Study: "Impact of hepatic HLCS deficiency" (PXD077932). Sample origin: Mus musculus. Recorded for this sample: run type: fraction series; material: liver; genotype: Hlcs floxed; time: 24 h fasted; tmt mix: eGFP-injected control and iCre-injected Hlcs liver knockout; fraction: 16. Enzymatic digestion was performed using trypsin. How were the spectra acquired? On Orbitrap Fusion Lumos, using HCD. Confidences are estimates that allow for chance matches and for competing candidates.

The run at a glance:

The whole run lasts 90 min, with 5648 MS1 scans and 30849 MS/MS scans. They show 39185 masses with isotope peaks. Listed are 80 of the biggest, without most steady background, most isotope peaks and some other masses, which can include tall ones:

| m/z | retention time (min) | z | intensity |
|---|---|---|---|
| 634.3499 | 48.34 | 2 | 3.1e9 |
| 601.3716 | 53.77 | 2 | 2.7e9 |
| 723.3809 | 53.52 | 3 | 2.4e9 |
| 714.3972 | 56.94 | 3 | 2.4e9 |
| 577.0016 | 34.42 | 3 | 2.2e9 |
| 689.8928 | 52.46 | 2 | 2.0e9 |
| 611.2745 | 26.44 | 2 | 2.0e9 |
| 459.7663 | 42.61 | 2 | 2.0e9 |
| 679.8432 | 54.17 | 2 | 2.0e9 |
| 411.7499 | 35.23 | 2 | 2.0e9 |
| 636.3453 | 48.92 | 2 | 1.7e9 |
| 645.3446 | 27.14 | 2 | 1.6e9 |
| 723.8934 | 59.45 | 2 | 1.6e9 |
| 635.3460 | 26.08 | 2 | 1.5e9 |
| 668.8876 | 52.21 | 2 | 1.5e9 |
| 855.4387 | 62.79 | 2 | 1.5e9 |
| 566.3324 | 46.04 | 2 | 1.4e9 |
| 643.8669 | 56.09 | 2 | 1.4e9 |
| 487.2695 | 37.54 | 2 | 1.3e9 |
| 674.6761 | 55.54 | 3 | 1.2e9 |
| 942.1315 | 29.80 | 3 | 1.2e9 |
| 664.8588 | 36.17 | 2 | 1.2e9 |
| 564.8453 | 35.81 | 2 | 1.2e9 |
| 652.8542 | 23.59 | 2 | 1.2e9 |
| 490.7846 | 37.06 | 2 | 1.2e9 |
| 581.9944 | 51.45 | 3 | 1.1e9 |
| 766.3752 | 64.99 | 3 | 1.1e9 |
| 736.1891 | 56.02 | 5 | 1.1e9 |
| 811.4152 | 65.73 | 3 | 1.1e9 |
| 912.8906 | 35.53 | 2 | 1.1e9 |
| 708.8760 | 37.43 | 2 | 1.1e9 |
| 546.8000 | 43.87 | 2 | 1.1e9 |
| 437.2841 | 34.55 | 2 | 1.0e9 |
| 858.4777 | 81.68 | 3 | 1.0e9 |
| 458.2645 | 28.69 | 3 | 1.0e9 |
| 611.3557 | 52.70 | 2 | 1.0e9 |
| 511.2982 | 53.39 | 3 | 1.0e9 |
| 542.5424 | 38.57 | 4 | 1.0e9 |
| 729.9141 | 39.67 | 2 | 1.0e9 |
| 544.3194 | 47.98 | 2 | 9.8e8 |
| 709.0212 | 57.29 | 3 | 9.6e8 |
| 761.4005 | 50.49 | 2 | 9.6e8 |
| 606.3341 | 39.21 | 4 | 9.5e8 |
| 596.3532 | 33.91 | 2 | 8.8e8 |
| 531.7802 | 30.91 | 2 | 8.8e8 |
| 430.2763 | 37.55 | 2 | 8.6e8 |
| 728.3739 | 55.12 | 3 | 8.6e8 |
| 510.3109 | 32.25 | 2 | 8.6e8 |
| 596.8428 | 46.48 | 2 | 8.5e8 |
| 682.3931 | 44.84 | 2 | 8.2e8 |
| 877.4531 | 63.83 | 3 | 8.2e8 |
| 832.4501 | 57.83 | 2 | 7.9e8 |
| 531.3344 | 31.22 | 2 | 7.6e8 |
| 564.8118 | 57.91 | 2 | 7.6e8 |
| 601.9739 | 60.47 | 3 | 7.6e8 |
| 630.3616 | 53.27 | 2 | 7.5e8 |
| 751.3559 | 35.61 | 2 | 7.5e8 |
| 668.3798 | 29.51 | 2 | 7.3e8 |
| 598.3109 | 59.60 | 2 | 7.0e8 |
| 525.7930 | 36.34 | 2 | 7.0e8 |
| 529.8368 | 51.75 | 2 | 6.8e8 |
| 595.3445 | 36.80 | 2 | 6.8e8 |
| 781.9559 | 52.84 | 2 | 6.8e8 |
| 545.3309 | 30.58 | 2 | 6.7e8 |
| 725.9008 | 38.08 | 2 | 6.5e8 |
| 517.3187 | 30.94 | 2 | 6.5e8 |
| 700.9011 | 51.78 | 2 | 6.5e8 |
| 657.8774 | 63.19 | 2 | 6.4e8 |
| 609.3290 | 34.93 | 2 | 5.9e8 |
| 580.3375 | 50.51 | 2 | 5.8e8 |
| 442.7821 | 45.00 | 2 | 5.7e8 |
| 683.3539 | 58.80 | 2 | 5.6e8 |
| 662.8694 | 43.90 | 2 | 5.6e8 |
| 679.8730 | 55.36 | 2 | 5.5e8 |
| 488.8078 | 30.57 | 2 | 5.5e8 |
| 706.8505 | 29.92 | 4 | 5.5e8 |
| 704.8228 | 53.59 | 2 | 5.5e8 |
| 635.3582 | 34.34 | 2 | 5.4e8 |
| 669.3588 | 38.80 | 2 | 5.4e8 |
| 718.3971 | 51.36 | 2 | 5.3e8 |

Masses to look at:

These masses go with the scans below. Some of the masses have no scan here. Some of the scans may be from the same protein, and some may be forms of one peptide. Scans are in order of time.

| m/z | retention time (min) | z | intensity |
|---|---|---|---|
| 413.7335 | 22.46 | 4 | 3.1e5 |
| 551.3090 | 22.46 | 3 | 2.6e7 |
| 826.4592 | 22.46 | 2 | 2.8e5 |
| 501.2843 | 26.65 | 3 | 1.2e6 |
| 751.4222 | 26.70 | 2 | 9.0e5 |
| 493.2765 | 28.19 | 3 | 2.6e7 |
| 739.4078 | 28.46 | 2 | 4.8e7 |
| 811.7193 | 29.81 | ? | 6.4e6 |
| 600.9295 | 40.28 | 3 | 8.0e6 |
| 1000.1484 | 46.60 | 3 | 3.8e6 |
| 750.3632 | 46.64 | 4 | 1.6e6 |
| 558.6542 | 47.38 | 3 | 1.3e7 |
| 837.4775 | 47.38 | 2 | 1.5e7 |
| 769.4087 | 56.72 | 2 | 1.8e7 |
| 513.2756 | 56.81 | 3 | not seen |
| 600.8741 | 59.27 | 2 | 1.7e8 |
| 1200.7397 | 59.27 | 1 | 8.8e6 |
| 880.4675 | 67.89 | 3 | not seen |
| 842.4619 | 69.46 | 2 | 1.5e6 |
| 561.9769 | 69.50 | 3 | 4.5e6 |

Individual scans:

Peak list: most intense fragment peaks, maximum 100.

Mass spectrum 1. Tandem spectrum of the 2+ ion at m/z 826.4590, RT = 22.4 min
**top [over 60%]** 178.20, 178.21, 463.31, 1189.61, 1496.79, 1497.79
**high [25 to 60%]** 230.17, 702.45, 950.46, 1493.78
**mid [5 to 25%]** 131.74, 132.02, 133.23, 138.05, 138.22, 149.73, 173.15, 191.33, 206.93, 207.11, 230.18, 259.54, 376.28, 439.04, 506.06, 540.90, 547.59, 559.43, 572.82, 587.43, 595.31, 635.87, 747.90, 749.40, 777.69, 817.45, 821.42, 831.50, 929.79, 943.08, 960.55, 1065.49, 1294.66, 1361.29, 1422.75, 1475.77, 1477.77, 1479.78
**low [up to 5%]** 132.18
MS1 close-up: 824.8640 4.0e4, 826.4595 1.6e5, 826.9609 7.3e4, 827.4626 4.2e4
Leading candidate: (+229.16)-K(+229.16)DEENDSK(+229.16) (high)
Ions assigned: 230.17 [cleaved tag], 376.28 [y1], 463.31 [y2], 559.43 [a1], 587.43 [b1], 595.31 [b6++], 702.45 [b2], 817.45 [p-H2O++], 821.42 [y5], 831.50 [b3], 950.46 [y6], 960.55 [b4], 1065.49 [y7], 1189.61 [b6]

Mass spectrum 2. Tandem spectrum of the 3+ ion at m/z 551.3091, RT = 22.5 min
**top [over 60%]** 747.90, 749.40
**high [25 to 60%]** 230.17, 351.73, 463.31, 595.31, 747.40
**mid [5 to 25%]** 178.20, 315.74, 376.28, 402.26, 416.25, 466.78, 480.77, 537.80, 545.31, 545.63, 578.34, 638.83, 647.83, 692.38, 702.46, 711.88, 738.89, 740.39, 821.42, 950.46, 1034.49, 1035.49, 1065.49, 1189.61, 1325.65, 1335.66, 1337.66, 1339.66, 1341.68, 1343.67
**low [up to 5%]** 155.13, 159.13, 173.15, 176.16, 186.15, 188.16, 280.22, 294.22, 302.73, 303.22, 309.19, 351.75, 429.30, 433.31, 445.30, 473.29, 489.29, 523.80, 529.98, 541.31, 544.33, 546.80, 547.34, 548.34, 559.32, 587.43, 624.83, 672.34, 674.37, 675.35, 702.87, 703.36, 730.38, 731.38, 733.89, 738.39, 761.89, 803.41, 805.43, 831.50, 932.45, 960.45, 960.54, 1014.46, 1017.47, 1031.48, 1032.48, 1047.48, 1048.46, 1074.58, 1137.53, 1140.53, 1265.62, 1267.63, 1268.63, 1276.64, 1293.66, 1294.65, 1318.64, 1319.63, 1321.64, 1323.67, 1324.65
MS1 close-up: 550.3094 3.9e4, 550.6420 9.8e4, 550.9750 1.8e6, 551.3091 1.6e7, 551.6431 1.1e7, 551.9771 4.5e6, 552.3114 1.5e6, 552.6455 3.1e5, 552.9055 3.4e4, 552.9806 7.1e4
Same neutral mass as scan 1, in a different charge state and at about the same time. Shared peaks include that scan's b4, b6, b6++, y1, y2, y5, y6 and y7.
Leading candidate: (+229.16)-K(+229.16)DEENDSK(+229.16) (high)
Ions assigned: 230.17 [cleaved tag], 294.22 [b1++], 351.73 [b2++], 376.28 [y1], 416.25 [b3++], 445.30 [y2-H2O], 463.31 [y2], 480.77 [b4++], 537.80 [b5++], 545.31 [p-H2O+++], 545.63 [p-NH3+++], 578.34 [y3], 587.43 [b1], 595.31 [b6++], 638.83 [b7++], 674.37 [y4-H2O], 675.35 [y4-NH3], 692.38 [y4], 702.46 [b2], 803.41 [y5-H2O], 821.42 [y5], 831.50 [b3], 932.45 [y6-H2O], 950.46 [y6], 960.54 [b4], 1047.48 [y7-H2O], 1048.46 [y7-NH3], 1065.49 [y7], 1074.58 [b5], 1189.61 [b6], 1276.64 [b7]

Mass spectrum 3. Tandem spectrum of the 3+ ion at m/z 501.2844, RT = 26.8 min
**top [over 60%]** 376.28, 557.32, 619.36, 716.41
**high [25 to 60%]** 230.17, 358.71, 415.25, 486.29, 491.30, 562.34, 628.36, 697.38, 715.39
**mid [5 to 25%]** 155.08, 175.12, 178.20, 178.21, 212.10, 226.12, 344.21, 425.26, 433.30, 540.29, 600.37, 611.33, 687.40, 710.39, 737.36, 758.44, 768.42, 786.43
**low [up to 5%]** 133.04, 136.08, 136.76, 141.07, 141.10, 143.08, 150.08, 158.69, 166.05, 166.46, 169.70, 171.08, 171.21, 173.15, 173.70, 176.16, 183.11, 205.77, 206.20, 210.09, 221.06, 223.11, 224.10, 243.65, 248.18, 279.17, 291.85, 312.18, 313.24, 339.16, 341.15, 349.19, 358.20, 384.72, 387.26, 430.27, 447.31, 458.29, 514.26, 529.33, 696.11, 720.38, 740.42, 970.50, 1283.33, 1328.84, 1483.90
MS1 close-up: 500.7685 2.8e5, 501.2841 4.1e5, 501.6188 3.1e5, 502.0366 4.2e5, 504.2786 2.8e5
Leading candidate: (+229.16)-NAAAASAPGADK(+229.16) (high)
Ions assigned: 143.08 [int AA], 155.08 [int PG], 226.12 [int APG], 230.17 [cleaved tag], 341.15 [int PGAD], 344.21 [b1], 358.71 [y5++], 376.28 [y1], 387.26 [a2], 415.25 [b2], 458.29 [a3], 486.29 [b3], 491.30 [y2], 529.33 [a4], 557.32 [b4], 562.34 [y3], 600.37 [a5], 619.36 [y4], 628.36 [b5], 687.40 [a6], 697.38 [b6-H2O], 715.39 [b6], 716.41 [y5], 758.44 [a7], 768.42 [b7-H2O], 786.43 [b7]

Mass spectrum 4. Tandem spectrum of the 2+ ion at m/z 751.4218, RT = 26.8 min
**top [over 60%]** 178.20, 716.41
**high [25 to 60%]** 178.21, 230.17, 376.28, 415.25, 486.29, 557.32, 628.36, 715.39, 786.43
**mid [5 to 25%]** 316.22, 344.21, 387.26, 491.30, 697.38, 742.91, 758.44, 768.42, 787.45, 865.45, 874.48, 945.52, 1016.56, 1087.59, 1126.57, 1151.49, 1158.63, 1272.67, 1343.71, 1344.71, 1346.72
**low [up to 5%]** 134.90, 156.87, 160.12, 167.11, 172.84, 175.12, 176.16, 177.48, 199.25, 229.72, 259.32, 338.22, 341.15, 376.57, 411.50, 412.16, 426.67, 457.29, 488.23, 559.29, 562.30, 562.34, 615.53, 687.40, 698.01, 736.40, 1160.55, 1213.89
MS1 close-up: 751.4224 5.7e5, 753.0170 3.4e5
Same neutral mass as scan 3, in a different charge state and at about the same time. Shared peaks include scan 3's b4, b5, b6, b7, y1, y2, y3 and y5.
Leading candidate: (+229.16)-NAAAASAPGADK(+229.16) (high)
Ions assigned: 230.17 [cleaved tag], 316.22 [a1], 341.15 [int PGAD], 344.21 [b1], 376.28 [y1], 387.26 [a2], 415.25 [b2], 486.29 [b3], 491.30 [y2], 557.32 [b4], 562.34 [y3], 628.36 [b5], 687.40 [a6], 697.38 [b6-H2O], 715.39 [b6], 716.41 [y5], 742.91 [p-NH3++], 758.44 [a7], 768.42 [b7-H2O], 786.43 [b7], 787.45 [y6], 874.48 [y7], 945.52 [y8], 1016.56 [y9], 1087.59 [y10], 1126.57 [b11], 1158.63 [y11]

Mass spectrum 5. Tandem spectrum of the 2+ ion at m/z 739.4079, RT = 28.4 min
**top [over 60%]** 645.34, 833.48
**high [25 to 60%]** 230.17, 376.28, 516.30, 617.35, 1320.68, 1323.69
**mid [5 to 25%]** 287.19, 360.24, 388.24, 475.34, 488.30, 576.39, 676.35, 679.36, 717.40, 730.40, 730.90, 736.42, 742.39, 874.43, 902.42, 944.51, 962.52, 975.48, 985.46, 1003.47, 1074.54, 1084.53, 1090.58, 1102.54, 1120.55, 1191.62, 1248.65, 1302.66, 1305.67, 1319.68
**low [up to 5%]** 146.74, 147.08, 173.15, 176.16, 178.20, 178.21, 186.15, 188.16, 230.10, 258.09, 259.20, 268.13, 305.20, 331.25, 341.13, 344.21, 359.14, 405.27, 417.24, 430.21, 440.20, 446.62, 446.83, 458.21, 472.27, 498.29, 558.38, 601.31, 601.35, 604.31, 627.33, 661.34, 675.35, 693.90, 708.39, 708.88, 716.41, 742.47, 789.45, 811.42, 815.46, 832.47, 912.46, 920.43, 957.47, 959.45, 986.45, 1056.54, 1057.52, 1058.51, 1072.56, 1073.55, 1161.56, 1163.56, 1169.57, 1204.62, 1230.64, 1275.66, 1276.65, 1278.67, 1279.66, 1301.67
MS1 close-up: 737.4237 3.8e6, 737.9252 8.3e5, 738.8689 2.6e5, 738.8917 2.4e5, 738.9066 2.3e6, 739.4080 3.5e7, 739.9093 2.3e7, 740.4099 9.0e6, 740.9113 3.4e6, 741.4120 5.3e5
Leading candidate: (+229.16)-GTQEPC(+57.02)TVK(+229.16) (fairly high)
Ions assigned: 230.10 [int PC(+57.02)-CO], 230.17 [cleaved tag], 258.09 [int PC(+57.02)], 259.20 [a1], 287.19 [b1], 341.13 [int PC(+57.02)T-H2O], 359.14 [int PC(+57.02)T], 360.24 [a2], 376.28 [y1], 388.24 [b2], 417.24 [y5++], 458.21 [int PC(+57.02)TV], 475.34 [y2], 488.30 [a3], 498.29 [b3-H2O], 516.30 [b3], 558.38 [y3-H2O], 576.39 [y3], 617.35 [a4], 627.33 [b4-H2O], 645.34 [b4], 730.40 [p-H2O++], 730.90 [p-NH3++], 736.42 [y4], 742.39 [b5], 815.46 [y5-H2O], 833.48 [y5], 874.43 [a6], 902.42 [b6], 944.51 [y6-H2O], 962.52 [y6], 975.48 [a7], 985.46 [b7-H2O], 986.45 [b7-NH3], 1003.47 [b7], 1072.56 [y7-H2O], 1073.55 [y7-NH3], 1074.54 [a8], 1084.53 [b8-H2O], 1090.58 [y7], 1102.54 [b8], 1191.62 [y8]

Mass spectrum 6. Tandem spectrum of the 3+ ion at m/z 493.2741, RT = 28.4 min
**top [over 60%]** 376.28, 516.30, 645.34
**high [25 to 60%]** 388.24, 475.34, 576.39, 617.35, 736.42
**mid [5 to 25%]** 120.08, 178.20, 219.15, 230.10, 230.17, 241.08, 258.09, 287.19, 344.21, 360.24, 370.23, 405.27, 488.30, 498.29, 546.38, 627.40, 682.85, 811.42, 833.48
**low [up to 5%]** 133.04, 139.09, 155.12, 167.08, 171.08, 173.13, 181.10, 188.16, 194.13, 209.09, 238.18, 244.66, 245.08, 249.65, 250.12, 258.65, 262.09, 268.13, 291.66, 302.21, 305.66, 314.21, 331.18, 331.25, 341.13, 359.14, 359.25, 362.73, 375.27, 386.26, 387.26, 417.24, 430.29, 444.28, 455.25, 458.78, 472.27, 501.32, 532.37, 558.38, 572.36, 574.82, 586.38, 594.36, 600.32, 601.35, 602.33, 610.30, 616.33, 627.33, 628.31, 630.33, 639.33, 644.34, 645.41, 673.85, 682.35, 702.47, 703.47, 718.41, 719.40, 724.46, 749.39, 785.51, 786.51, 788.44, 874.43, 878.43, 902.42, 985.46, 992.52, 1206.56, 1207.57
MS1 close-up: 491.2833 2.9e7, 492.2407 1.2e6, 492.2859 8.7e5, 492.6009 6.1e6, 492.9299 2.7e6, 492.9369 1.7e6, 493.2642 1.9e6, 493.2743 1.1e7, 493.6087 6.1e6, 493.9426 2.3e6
The same neutral mass as scan 5, at another charge and at about the same time. The peaks in common include that scan's b4, b6, y1, y2, y3, y4, y5 and y5++.
Leading candidate: (+229.16)-GTQEPC(+57.02)TVK(+229.16) (fairly high)
Ions assigned: 133.04 [immonium C(cam)], 230.10 [int PC(+57.02)-CO], 230.17 [cleaved tag], 238.18 [y2++], 258.09 [int PC(+57.02)], 262.09 [int C(+57.02)T], 287.19 [b1], 341.13 [int PC(+57.02)T-H2O], 359.14 [int PC(+57.02)T], 359.25 [y1-NH3], 360.24 [a2], 370.23 [b2-H2O], 376.28 [y1], 388.24 [b2], 417.24 [y5++], 475.34 [y2], 488.30 [a3], 498.29 [b3-H2O], 516.30 [b3], 558.38 [y3-H2O], 576.39 [y3], 617.35 [a4], 627.33 [b4-H2O], 628.31 [b4-NH3], 645.34 [b4], 718.41 [y4-H2O], 719.40 [y4-NH3], 736.42 [y4], 833.48 [y5], 874.43 [a6], 902.42 [b6], 985.46 [b7-H2O]

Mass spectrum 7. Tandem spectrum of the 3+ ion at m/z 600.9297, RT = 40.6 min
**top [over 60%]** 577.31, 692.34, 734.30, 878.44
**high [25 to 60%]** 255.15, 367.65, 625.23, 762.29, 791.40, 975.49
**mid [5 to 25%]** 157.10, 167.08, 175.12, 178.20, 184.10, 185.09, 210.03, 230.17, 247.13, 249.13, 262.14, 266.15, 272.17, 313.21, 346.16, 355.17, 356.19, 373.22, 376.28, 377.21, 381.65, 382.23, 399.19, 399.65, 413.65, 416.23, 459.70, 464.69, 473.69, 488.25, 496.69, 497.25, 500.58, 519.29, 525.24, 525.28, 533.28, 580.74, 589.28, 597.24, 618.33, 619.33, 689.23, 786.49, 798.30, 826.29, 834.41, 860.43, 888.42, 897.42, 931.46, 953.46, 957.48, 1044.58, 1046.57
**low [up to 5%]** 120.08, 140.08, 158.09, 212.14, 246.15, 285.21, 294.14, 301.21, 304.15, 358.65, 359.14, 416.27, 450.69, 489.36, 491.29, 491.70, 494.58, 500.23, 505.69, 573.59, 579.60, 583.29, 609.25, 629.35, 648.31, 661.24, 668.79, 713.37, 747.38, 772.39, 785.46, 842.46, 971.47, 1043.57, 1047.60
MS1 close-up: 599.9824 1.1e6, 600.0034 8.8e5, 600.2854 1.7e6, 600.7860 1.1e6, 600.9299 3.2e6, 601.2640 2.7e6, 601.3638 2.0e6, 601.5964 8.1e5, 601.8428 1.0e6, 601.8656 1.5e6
Leading candidate: unknown

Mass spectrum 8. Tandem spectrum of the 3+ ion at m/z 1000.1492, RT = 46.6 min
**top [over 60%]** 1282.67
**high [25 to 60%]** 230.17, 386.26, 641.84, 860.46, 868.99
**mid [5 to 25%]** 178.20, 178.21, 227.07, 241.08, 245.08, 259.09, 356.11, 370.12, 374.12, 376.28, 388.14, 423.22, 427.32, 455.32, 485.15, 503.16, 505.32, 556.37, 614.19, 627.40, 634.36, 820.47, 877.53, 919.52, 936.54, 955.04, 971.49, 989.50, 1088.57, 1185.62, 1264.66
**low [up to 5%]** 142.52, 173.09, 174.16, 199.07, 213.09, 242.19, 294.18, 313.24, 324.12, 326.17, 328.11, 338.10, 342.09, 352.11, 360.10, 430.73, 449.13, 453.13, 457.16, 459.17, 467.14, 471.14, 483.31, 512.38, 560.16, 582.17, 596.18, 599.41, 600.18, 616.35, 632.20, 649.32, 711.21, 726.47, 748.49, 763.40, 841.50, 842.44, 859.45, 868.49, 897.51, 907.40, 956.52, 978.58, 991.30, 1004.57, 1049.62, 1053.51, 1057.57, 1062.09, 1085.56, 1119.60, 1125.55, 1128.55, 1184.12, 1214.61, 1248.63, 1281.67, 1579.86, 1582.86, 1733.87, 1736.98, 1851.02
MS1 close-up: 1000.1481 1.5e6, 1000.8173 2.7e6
Leading candidate: EDEEEEDDVATPK(+229.16)PPVEPEEEK(+229.16) (high)
Ions assigned: 173.09 [int AT], 227.07 [b2-H2O], 230.17 [cleaved tag], 241.08 [int EE-H2O], 245.08 [b2], 259.09 [int EE], 294.18 [int PPV], 326.17 [int PVE], 342.09 [int EDD-H2O], 356.11 [b3-H2O], 360.10 [int EDD], 370.12 [int EEE-H2O], 374.12 [b3], 376.28 [y1], 388.14 [int EEE], 423.22 [int PPVE], 427.32 [int PK(+229.16)-CO], 430.73 [y5++], 455.32 [int PK(+229.16)], 459.17 [int EDDV], 485.15 [b4-H2O], 503.16 [b4], 505.32 [y2], 556.37 [int TPK(+229.16)], 614.19 [b5-H2O], 616.35 [y3-H2O], 627.40 [int ATPK(+229.16)], 632.20 [b5], 634.36 [y3], 641.84 [y9++], 649.32 [int PPVEPE], 748.49 [int PK(+229.16)PPV], 763.40 [y4], 820.47 [y10++], 842.44 [y5-H2O], 860.46 [y5], 868.99 [y11++], 877.53 [int PK(+229.16)PPVE], 919.52 [y12++], 955.04 [y13++], 971.49 [y6-H2O], 989.50 [y6], 991.30 [b8], 1004.57 [y14++], 1062.09 [y15++], 1088.57 [y7], 1119.60 [y16++], 1184.12 [y17++], 1185.62 [y8], 1248.63 [y18++], 1264.66 [y9-H2O], 1282.67 [y9], 1736.98 [y11]

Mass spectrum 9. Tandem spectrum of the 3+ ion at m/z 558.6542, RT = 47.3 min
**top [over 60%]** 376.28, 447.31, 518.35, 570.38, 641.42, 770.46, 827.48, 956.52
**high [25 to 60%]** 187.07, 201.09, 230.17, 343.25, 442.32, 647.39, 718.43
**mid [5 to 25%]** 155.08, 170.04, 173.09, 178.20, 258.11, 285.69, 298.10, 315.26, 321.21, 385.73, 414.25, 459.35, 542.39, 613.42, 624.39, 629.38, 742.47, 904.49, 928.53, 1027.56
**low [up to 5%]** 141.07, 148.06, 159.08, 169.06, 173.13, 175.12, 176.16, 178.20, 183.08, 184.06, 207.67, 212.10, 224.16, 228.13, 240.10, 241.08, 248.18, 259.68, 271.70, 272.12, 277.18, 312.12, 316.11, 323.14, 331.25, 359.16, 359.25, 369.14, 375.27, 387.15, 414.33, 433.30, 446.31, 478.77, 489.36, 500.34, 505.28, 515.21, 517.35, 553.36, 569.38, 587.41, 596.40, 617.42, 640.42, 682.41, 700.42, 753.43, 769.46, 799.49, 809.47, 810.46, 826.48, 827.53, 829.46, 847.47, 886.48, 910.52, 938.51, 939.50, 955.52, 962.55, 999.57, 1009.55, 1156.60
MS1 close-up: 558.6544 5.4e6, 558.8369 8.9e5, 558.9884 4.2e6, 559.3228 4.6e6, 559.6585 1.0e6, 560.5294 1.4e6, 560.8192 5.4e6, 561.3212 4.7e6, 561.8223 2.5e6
Leading candidate: (+229.16)-IVQAEGEAEAAK(+229.16) (high)
Ions assigned: 159.08 [int EG-CO], 169.06 [int EG-H2O], 173.09 [int AE-CO], 183.08 [int AE-H2O], 187.07 [int EG], 201.09 [int AE], 224.16 [y2++], 228.13 [int VQ], 230.17 [cleaved tag], 240.10 [int AEG-H2O], 258.11 [int AEG], 259.68 [y3++], 272.12 [int AEA], 298.10 [int EGE-H2O], 315.26 [a1], 316.11 [int EGE], 343.25 [b1], 359.25 [y1-NH3], 376.28 [y1], 387.15 [int AEGE], 414.33 [a2], 442.32 [b2], 447.31 [y2], 500.34 [y3-H2O], 518.35 [y3], 542.39 [a3], 553.36 [b3-NH3], 570.38 [b3], 613.42 [a4], 624.39 [b4-NH3], 629.38 [y4-H2O], 641.42 [b4], 647.39 [y4], 700.42 [y5-H2O], 718.43 [y5], 742.47 [a5], 753.43 [b5-NH3], 770.46 [b5], 799.49 [a6], 809.47 [b6-H2O], 810.46 [b6-NH3], 827.48 [b6], 829.46 [y6-H2O], 847.47 [y6], 886.48 [y7-H2O], 904.49 [y7], 928.53 [a7], 938.51 [b7-H2O], 939.50 [b7-NH3], 956.52 [b7], 999.57 [a8], 1009.55 [b8-H2O], 1027.56 [b8], 1156.60 [b9]

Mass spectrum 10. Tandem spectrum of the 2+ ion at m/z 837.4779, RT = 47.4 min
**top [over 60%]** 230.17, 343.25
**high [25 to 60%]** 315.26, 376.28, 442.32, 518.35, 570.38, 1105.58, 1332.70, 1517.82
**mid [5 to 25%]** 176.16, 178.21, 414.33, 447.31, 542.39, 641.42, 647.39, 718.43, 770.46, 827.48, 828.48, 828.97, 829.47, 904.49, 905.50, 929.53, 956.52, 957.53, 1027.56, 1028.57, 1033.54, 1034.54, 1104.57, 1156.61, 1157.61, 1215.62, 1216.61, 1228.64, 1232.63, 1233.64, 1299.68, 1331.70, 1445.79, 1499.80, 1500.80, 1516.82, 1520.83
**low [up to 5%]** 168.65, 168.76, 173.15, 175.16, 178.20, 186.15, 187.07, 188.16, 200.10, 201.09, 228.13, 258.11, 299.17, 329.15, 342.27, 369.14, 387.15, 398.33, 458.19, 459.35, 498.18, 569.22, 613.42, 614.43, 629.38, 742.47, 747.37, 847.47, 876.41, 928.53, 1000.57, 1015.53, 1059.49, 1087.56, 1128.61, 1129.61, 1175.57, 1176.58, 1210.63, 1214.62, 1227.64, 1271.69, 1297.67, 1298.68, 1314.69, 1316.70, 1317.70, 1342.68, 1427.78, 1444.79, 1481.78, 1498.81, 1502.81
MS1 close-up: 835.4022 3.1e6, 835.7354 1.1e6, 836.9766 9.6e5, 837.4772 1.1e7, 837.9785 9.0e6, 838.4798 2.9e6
Same neutral mass as scan 9, in a different charge state and at about the same time. Recurring here: that scan's b9, y1, y2, y3, y4, y5, y6 and y7.
Leading candidate: (+229.16)-IVQAEGEAEAAK(+229.16) (high)
Ions assigned: 187.07 [int EG], 200.10 [int QA], 201.09 [int AE], 228.13 [int VQ], 230.17 [cleaved tag], 258.11 [int AEG], 299.17 [int VQA], 315.26 [a1], 329.15 [int QAE], 343.25 [b1], 376.28 [y1], 387.15 [int AEGE], 414.33 [a2], 442.32 [b2], 447.31 [y2], 518.35 [y3], 542.39 [a3], 570.38 [b3], 613.42 [a4], 629.38 [y4-H2O], 641.42 [b4], 647.39 [y4], 718.43 [y5], 742.47 [a5], 770.46 [b5], 827.48 [b6], 828.48 [b6 isotope], 829.47 [y6-H2O], 847.47 [y6], 904.49 [y7], 928.53 [a7], 929.53 [a7 isotope], 956.52 [b7], 1015.53 [y8-H2O], 1027.56 [b8], 1033.54 [y8], 1104.57 [y9], 1128.61 [a9], 1156.61 [b9], 1214.62 [y10-H2O], 1227.64 [b10], 1232.63 [y10], 1298.68 [b11], 1331.70 [y11]

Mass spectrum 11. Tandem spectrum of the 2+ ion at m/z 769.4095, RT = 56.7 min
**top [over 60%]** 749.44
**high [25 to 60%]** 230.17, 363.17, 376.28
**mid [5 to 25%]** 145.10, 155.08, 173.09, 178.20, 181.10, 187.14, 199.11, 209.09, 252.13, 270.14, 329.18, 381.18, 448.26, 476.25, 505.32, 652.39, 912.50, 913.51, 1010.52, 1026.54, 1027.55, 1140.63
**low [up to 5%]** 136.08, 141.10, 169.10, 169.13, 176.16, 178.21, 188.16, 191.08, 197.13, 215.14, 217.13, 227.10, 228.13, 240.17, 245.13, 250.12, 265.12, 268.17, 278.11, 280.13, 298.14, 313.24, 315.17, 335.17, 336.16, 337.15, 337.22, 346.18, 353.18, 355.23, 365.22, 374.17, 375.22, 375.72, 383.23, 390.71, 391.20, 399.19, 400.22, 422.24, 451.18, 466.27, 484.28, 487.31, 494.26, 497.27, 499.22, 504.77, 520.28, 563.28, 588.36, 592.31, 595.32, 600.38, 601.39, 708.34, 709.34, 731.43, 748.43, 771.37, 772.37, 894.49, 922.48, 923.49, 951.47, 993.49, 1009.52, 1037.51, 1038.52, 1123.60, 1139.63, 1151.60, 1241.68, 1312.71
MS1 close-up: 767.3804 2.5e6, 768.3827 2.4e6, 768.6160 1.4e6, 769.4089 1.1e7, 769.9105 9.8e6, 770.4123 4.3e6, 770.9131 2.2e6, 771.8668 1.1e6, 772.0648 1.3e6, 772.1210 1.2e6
Leading candidate: EPATINYPFEK(+229.16) (high)
Ions assigned: 136.08 [immonium Y], 141.10 [int PA-CO], 145.10 [int AT-CO], 155.08 [int AT-H2O], 169.10 [int PA], 173.09 [int AT], 187.14 [int TI-CO], 197.13 [int TI-H2O], 199.11 [a2], 209.09 [b2-H2O], 215.14 [int TI], 217.13 [int PF-CO], 227.10 [b2], 228.13 [int IN], 230.17 [cleaved tag], 245.13 [int PF], 250.12 [int NY-CO], 270.14 [a3], 278.11 [int NY], 280.13 [b3-H2O], 298.14 [b3], 329.18 [int TIN], 374.17 [int PFE], 376.28 [y1], 381.18 [b4-H2O], 383.23 [int PATI], 391.20 [int INY], 399.19 [b4], 400.22 [int ATIN], 487.31 [y2-H2O], 494.26 [b5-H2O], 497.27 [int PATIN], 504.77 [y6-H2O++], 505.32 [y2], 652.39 [y3], 731.43 [y4-H2O], 749.44 [y4], 771.37 [b7-H2O], 894.49 [y5-H2O], 912.50 [y5], 1009.52 [y6-NH3], 1026.54 [y6], 1139.63 [y7]

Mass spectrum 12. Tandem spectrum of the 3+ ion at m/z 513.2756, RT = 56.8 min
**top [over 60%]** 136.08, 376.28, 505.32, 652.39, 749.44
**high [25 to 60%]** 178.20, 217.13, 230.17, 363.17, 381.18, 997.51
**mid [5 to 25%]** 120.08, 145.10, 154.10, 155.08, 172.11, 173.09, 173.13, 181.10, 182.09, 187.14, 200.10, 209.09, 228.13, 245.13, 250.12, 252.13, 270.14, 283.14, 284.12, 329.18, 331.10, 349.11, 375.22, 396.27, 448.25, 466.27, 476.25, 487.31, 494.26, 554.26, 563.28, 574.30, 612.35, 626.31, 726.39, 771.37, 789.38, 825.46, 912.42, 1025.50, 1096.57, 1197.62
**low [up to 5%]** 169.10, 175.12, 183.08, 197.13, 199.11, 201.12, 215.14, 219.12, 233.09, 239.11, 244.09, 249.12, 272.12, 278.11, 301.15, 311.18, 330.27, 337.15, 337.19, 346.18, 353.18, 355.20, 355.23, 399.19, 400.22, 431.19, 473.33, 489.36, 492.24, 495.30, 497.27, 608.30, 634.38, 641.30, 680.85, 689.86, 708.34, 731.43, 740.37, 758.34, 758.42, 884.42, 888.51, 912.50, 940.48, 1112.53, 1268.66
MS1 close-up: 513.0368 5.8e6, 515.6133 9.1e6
Same neutral mass as scan 11, at another charge and at about the same time. Shared peaks include that scan's b4, y1, y2, y3, y4 and y5.
Leading candidate: EPATINYPFEK(+229.16) (high)
Ions assigned: 120.08 [immonium F], 136.08 [immonium Y], 145.10 [int AT-CO], 155.08 [int AT-H2O], 169.10 [int PA], 173.09 [int AT], 187.14 [int TI-CO], 197.13 [int TI-H2O], 199.11 [a2], 209.09 [b2-H2O], 215.14 [int TI], 217.13 [int PF-CO], 228.13 [int IN], 230.17 [cleaved tag], 245.13 [int PF], 250.12 [int NY-CO], 270.14 [a3], 278.11 [int NY], 329.18 [int TIN], 375.22 [y4++], 376.28 [y1], 381.18 [b4-H2O], 399.19 [b4], 400.22 [int ATIN], 487.31 [y2-H2O], 492.24 [int TINY], 494.26 [b5-H2O], 497.27 [int PATIN], 505.32 [y2], 608.30 [b6-H2O], 626.31 [b6], 634.38 [y3-H2O], 652.39 [y3], 731.43 [y4-H2O], 749.44 [y4], 771.37 [b7-H2O], 789.38 [b7], 912.50 [y5]

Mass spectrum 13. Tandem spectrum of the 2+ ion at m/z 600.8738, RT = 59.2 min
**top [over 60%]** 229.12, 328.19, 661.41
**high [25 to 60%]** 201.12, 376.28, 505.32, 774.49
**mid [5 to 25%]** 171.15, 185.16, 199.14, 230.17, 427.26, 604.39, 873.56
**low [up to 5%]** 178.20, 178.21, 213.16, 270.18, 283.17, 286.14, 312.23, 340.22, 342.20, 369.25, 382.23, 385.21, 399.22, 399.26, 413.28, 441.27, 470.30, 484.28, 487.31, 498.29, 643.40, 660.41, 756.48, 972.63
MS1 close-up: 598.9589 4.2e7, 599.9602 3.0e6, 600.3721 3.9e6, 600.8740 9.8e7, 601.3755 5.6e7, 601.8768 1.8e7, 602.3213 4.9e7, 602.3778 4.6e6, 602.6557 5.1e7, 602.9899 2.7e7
Leading candidate: DIVVLGVEK(+229.16) (high)
Ions assigned: 171.15 [int VV-CO], 185.16 [int IV-CO], 199.14 [int VV], 201.12 [a2], 213.16 [int IV], 229.12 [b2], 230.17 [cleaved tag], 270.18 [int VLG], 286.14 [int GVE], 312.23 [int IVV], 328.19 [b3], 369.25 [int VVLG], 376.28 [y1], 399.22 [int LGVE], 399.26 [a4], 427.26 [b4], 487.31 [y2-H2O], 505.32 [y2], 604.39 [y3], 643.40 [y4-H2O], 661.41 [y4], 756.48 [y5-H2O], 774.49 [y5], 873.56 [y6], 972.63 [y7]

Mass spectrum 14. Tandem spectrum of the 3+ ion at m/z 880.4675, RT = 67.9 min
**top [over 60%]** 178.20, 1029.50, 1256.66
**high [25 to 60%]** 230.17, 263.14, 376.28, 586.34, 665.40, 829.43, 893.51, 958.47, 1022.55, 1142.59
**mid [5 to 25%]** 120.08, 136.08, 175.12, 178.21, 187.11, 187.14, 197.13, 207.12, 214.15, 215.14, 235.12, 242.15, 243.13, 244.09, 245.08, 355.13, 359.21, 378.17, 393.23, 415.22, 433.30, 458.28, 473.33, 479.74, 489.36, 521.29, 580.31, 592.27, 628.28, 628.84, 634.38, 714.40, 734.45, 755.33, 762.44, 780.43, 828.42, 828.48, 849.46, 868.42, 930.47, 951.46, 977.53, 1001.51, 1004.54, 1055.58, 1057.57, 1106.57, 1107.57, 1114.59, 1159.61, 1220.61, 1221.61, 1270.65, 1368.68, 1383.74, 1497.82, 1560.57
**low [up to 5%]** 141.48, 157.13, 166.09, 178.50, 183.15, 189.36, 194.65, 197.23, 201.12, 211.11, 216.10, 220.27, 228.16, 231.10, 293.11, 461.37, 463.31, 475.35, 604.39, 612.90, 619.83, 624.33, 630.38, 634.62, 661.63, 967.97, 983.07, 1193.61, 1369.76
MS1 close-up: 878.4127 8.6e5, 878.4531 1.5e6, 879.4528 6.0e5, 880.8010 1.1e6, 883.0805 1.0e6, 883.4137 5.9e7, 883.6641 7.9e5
Leading candidate: (+229.16)-EVQQDEALQLPHELDYLTIR (high)
Ions assigned: 136.08 [immonium Y], 175.12 [y1], 187.14 [int LT-CO], 197.13 [int LT-H2O], 207.12 [int PH-CO], 214.15 [int LQ-CO], 215.14 [int LT], 216.10 [int QD-CO], 230.17 [cleaved tag], 235.12 [int PH], 242.15 [int LQ], 243.13 [int EL], 244.09 [int QD], 245.08 [int DE], 359.21 [b1], 458.28 [b2], 580.31 [y9++], 586.34 [b3], 592.27 [int PHELD], 619.83 [y10-H2O++], 628.84 [y10++], 665.40 [y5], 714.40 [b4], 755.33 [int PHELDY], 780.43 [y6], 829.43 [b5], 893.51 [y7], 930.47 [a6], 958.47 [b6], 1001.51 [a7], 1004.54 [y8-H2O], 1022.55 [y8], 1029.50 [b7], 1142.59 [b8], 1159.61 [y9], 1256.66 [y10], 1270.65 [b9], 1369.76 [y11], 1383.74 [b10]

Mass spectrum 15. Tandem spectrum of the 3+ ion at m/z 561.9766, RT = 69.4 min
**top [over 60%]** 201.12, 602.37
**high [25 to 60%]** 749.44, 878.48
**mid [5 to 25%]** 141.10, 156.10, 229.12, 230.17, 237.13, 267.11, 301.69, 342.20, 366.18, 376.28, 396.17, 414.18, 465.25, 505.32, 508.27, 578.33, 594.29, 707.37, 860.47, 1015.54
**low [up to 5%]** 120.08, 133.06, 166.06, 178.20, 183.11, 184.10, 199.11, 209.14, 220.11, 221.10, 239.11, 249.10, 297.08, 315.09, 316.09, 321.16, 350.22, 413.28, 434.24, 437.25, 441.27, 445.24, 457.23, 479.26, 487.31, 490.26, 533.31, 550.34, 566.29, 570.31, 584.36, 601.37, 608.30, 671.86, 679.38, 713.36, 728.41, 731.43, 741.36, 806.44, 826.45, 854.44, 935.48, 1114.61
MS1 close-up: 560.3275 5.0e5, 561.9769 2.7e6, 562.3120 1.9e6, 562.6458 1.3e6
Leading candidate: DILDLVHEFPEK(+229.16) (high)
Ions assigned: 120.08 [immonium F], 201.12 [a2], 209.14 [int VH-CO], 229.12 [b2], 230.17 [cleaved tag], 237.13 [int VH], 239.11 [int HE-CO], 249.10 [int HE-H2O], 267.11 [int HE], 301.69 [y3++], 342.20 [b3], 350.22 [int LVH], 366.18 [int VHE], 376.28 [y1], 396.17 [int HEF-H2O], 414.18 [int HEF], 441.27 [int LDLV], 457.23 [b4], 465.25 [int DLVH], 479.26 [int LVHE], 487.31 [y2-H2O], 505.32 [y2], 508.27 [y6++], 570.31 [b5], 584.36 [y3-H2O], 602.37 [y3], 671.86 [y9++], 728.41 [y10++], 731.43 [y4-H2O], 749.44 [y4], 806.44 [b7], 860.47 [y5-H2O], 878.48 [y5], 935.48 [b8], 1015.54 [y6], 1114.61 [y7]

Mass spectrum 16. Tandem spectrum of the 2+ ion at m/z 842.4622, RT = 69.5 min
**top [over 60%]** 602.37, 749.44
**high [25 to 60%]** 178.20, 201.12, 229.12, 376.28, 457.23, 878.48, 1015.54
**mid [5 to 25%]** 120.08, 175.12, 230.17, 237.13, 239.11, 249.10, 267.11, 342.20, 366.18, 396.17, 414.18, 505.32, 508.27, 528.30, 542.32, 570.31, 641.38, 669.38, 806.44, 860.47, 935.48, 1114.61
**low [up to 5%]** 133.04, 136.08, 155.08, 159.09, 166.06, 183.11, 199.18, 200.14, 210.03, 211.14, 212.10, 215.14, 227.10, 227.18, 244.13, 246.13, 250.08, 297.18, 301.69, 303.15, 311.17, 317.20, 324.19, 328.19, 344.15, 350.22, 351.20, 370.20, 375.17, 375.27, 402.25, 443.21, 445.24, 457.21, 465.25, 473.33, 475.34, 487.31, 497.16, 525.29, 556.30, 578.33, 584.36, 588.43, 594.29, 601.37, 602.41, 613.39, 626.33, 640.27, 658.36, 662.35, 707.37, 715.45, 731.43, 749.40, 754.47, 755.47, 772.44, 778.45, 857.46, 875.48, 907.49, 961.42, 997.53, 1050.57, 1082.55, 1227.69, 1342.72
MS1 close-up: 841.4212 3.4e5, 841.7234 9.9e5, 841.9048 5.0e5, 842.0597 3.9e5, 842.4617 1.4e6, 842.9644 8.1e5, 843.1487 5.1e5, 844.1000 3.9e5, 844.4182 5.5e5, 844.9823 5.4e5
The same neutral mass as scan 15, at another charge and at about the same time. Shared peaks include that scan's y1, y2, y3, y4, y5, y6, y6++ and y7.
Leading candidate: DILDLVHEFPEK(+229.16) (high)
Ions assigned: 120.08 [immonium F], 199.18 [int IL-CO], 201.12 [a2], 227.10 [int PE], 227.18 [int IL], 229.12 [b2], 230.17 [cleaved tag], 237.13 [int VH], 239.11 [int HE-CO], 249.10 [int HE-H2O], 267.11 [int HE], 324.19 [b3-H2O], 328.19 [int DLV], 342.20 [b3], 350.22 [int LVH], 366.18 [int VHE], 376.28 [y1], 396.17 [int HEF-H2O], 414.18 [int HEF], 457.23 [b4], 465.25 [int DLVH], 487.31 [y2-H2O], 505.32 [y2], 508.27 [y6++], 542.32 [a5], 570.31 [b5], 584.36 [y3-H2O], 602.37 [y3], 641.38 [a6], 669.38 [b6], 731.43 [y4-H2O], 749.44 [y4], 778.45 [a7], 806.44 [b7], 860.47 [y5-H2O], 878.48 [y5], 907.49 [a8], 935.48 [b8], 997.53 [y6-H2O], 1015.54 [y6], 1082.55 [b9], 1114.61 [y7], 1227.69 [y8], 1342.72 [y9]

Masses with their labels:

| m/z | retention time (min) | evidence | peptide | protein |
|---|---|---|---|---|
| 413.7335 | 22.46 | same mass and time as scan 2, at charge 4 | (+229.16)-K(+229.16)DEENDSK(+229.16) | Dync1i2 |
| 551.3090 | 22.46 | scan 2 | (+229.16)-K(+229.16)DEENDSK(+229.16) | Dync1i2 |
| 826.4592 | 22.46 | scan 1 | (+229.16)-K(+229.16)DEENDSK(+229.16) | Dync1i2 |
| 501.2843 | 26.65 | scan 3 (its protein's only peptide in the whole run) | (+229.16)-NAAAASAPGADK(+229.16) | Mrpl53 (rests on one peptide) |
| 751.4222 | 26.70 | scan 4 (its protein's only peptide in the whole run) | (+229.16)-NAAAASAPGADK(+229.16) | Mrpl53 (rests on one peptide) |
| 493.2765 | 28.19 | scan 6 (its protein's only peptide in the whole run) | (+229.16)-GTQEPC(+57.02)TVK(+229.16) | Naprt (rests on one peptide) |
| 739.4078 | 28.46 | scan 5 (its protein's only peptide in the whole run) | (+229.16)-GTQEPC(+57.02)TVK(+229.16) | Naprt (rests on one peptide) |
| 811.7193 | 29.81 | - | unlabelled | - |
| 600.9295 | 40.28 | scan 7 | unlabelled | - |
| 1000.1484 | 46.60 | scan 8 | EDEEEEDDVATPK(+229.16)PPVEPEEEK(+229.16) | Dync1i2 |
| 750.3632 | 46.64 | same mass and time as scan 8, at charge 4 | EDEEEEDDVATPK(+229.16)PPVEPEEEK(+229.16) | Dync1i2 |
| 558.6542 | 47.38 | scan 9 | (+229.16)-IVQAEGEAEAAK(+229.16) | Phb2 |
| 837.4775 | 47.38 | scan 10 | (+229.16)-IVQAEGEAEAAK(+229.16) | Phb2 |
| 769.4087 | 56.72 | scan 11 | EPATINYPFEK(+229.16) | Ndufs8 |
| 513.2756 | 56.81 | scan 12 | EPATINYPFEK(+229.16) | Ndufs8 |
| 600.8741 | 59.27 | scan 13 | DIVVLGVEK(+229.16) | Psma7 |
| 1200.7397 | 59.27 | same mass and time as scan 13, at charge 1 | DIVVLGVEK(+229.16) | Psma7 |
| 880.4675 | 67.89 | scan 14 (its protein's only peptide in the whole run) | (+229.16)-EVQQDEALQLPHELDYLTIR | Mto1 (rests on one peptide) |
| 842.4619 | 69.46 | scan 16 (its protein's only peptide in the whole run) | DILDLVHEFPEK(+229.16) | Oxnad1 (rests on one peptide) |
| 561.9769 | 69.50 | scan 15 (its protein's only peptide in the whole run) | DILDLVHEFPEK(+229.16) | Oxnad1 (rests on one peptide) |

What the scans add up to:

- Scans 1, 2 and 8: 2 peptides of Cytoplasmic dynein 1 intermediate chain 2 (Dync1i2, O88487). These scans cover residues 144-165 and 169-176 of its 612 residues.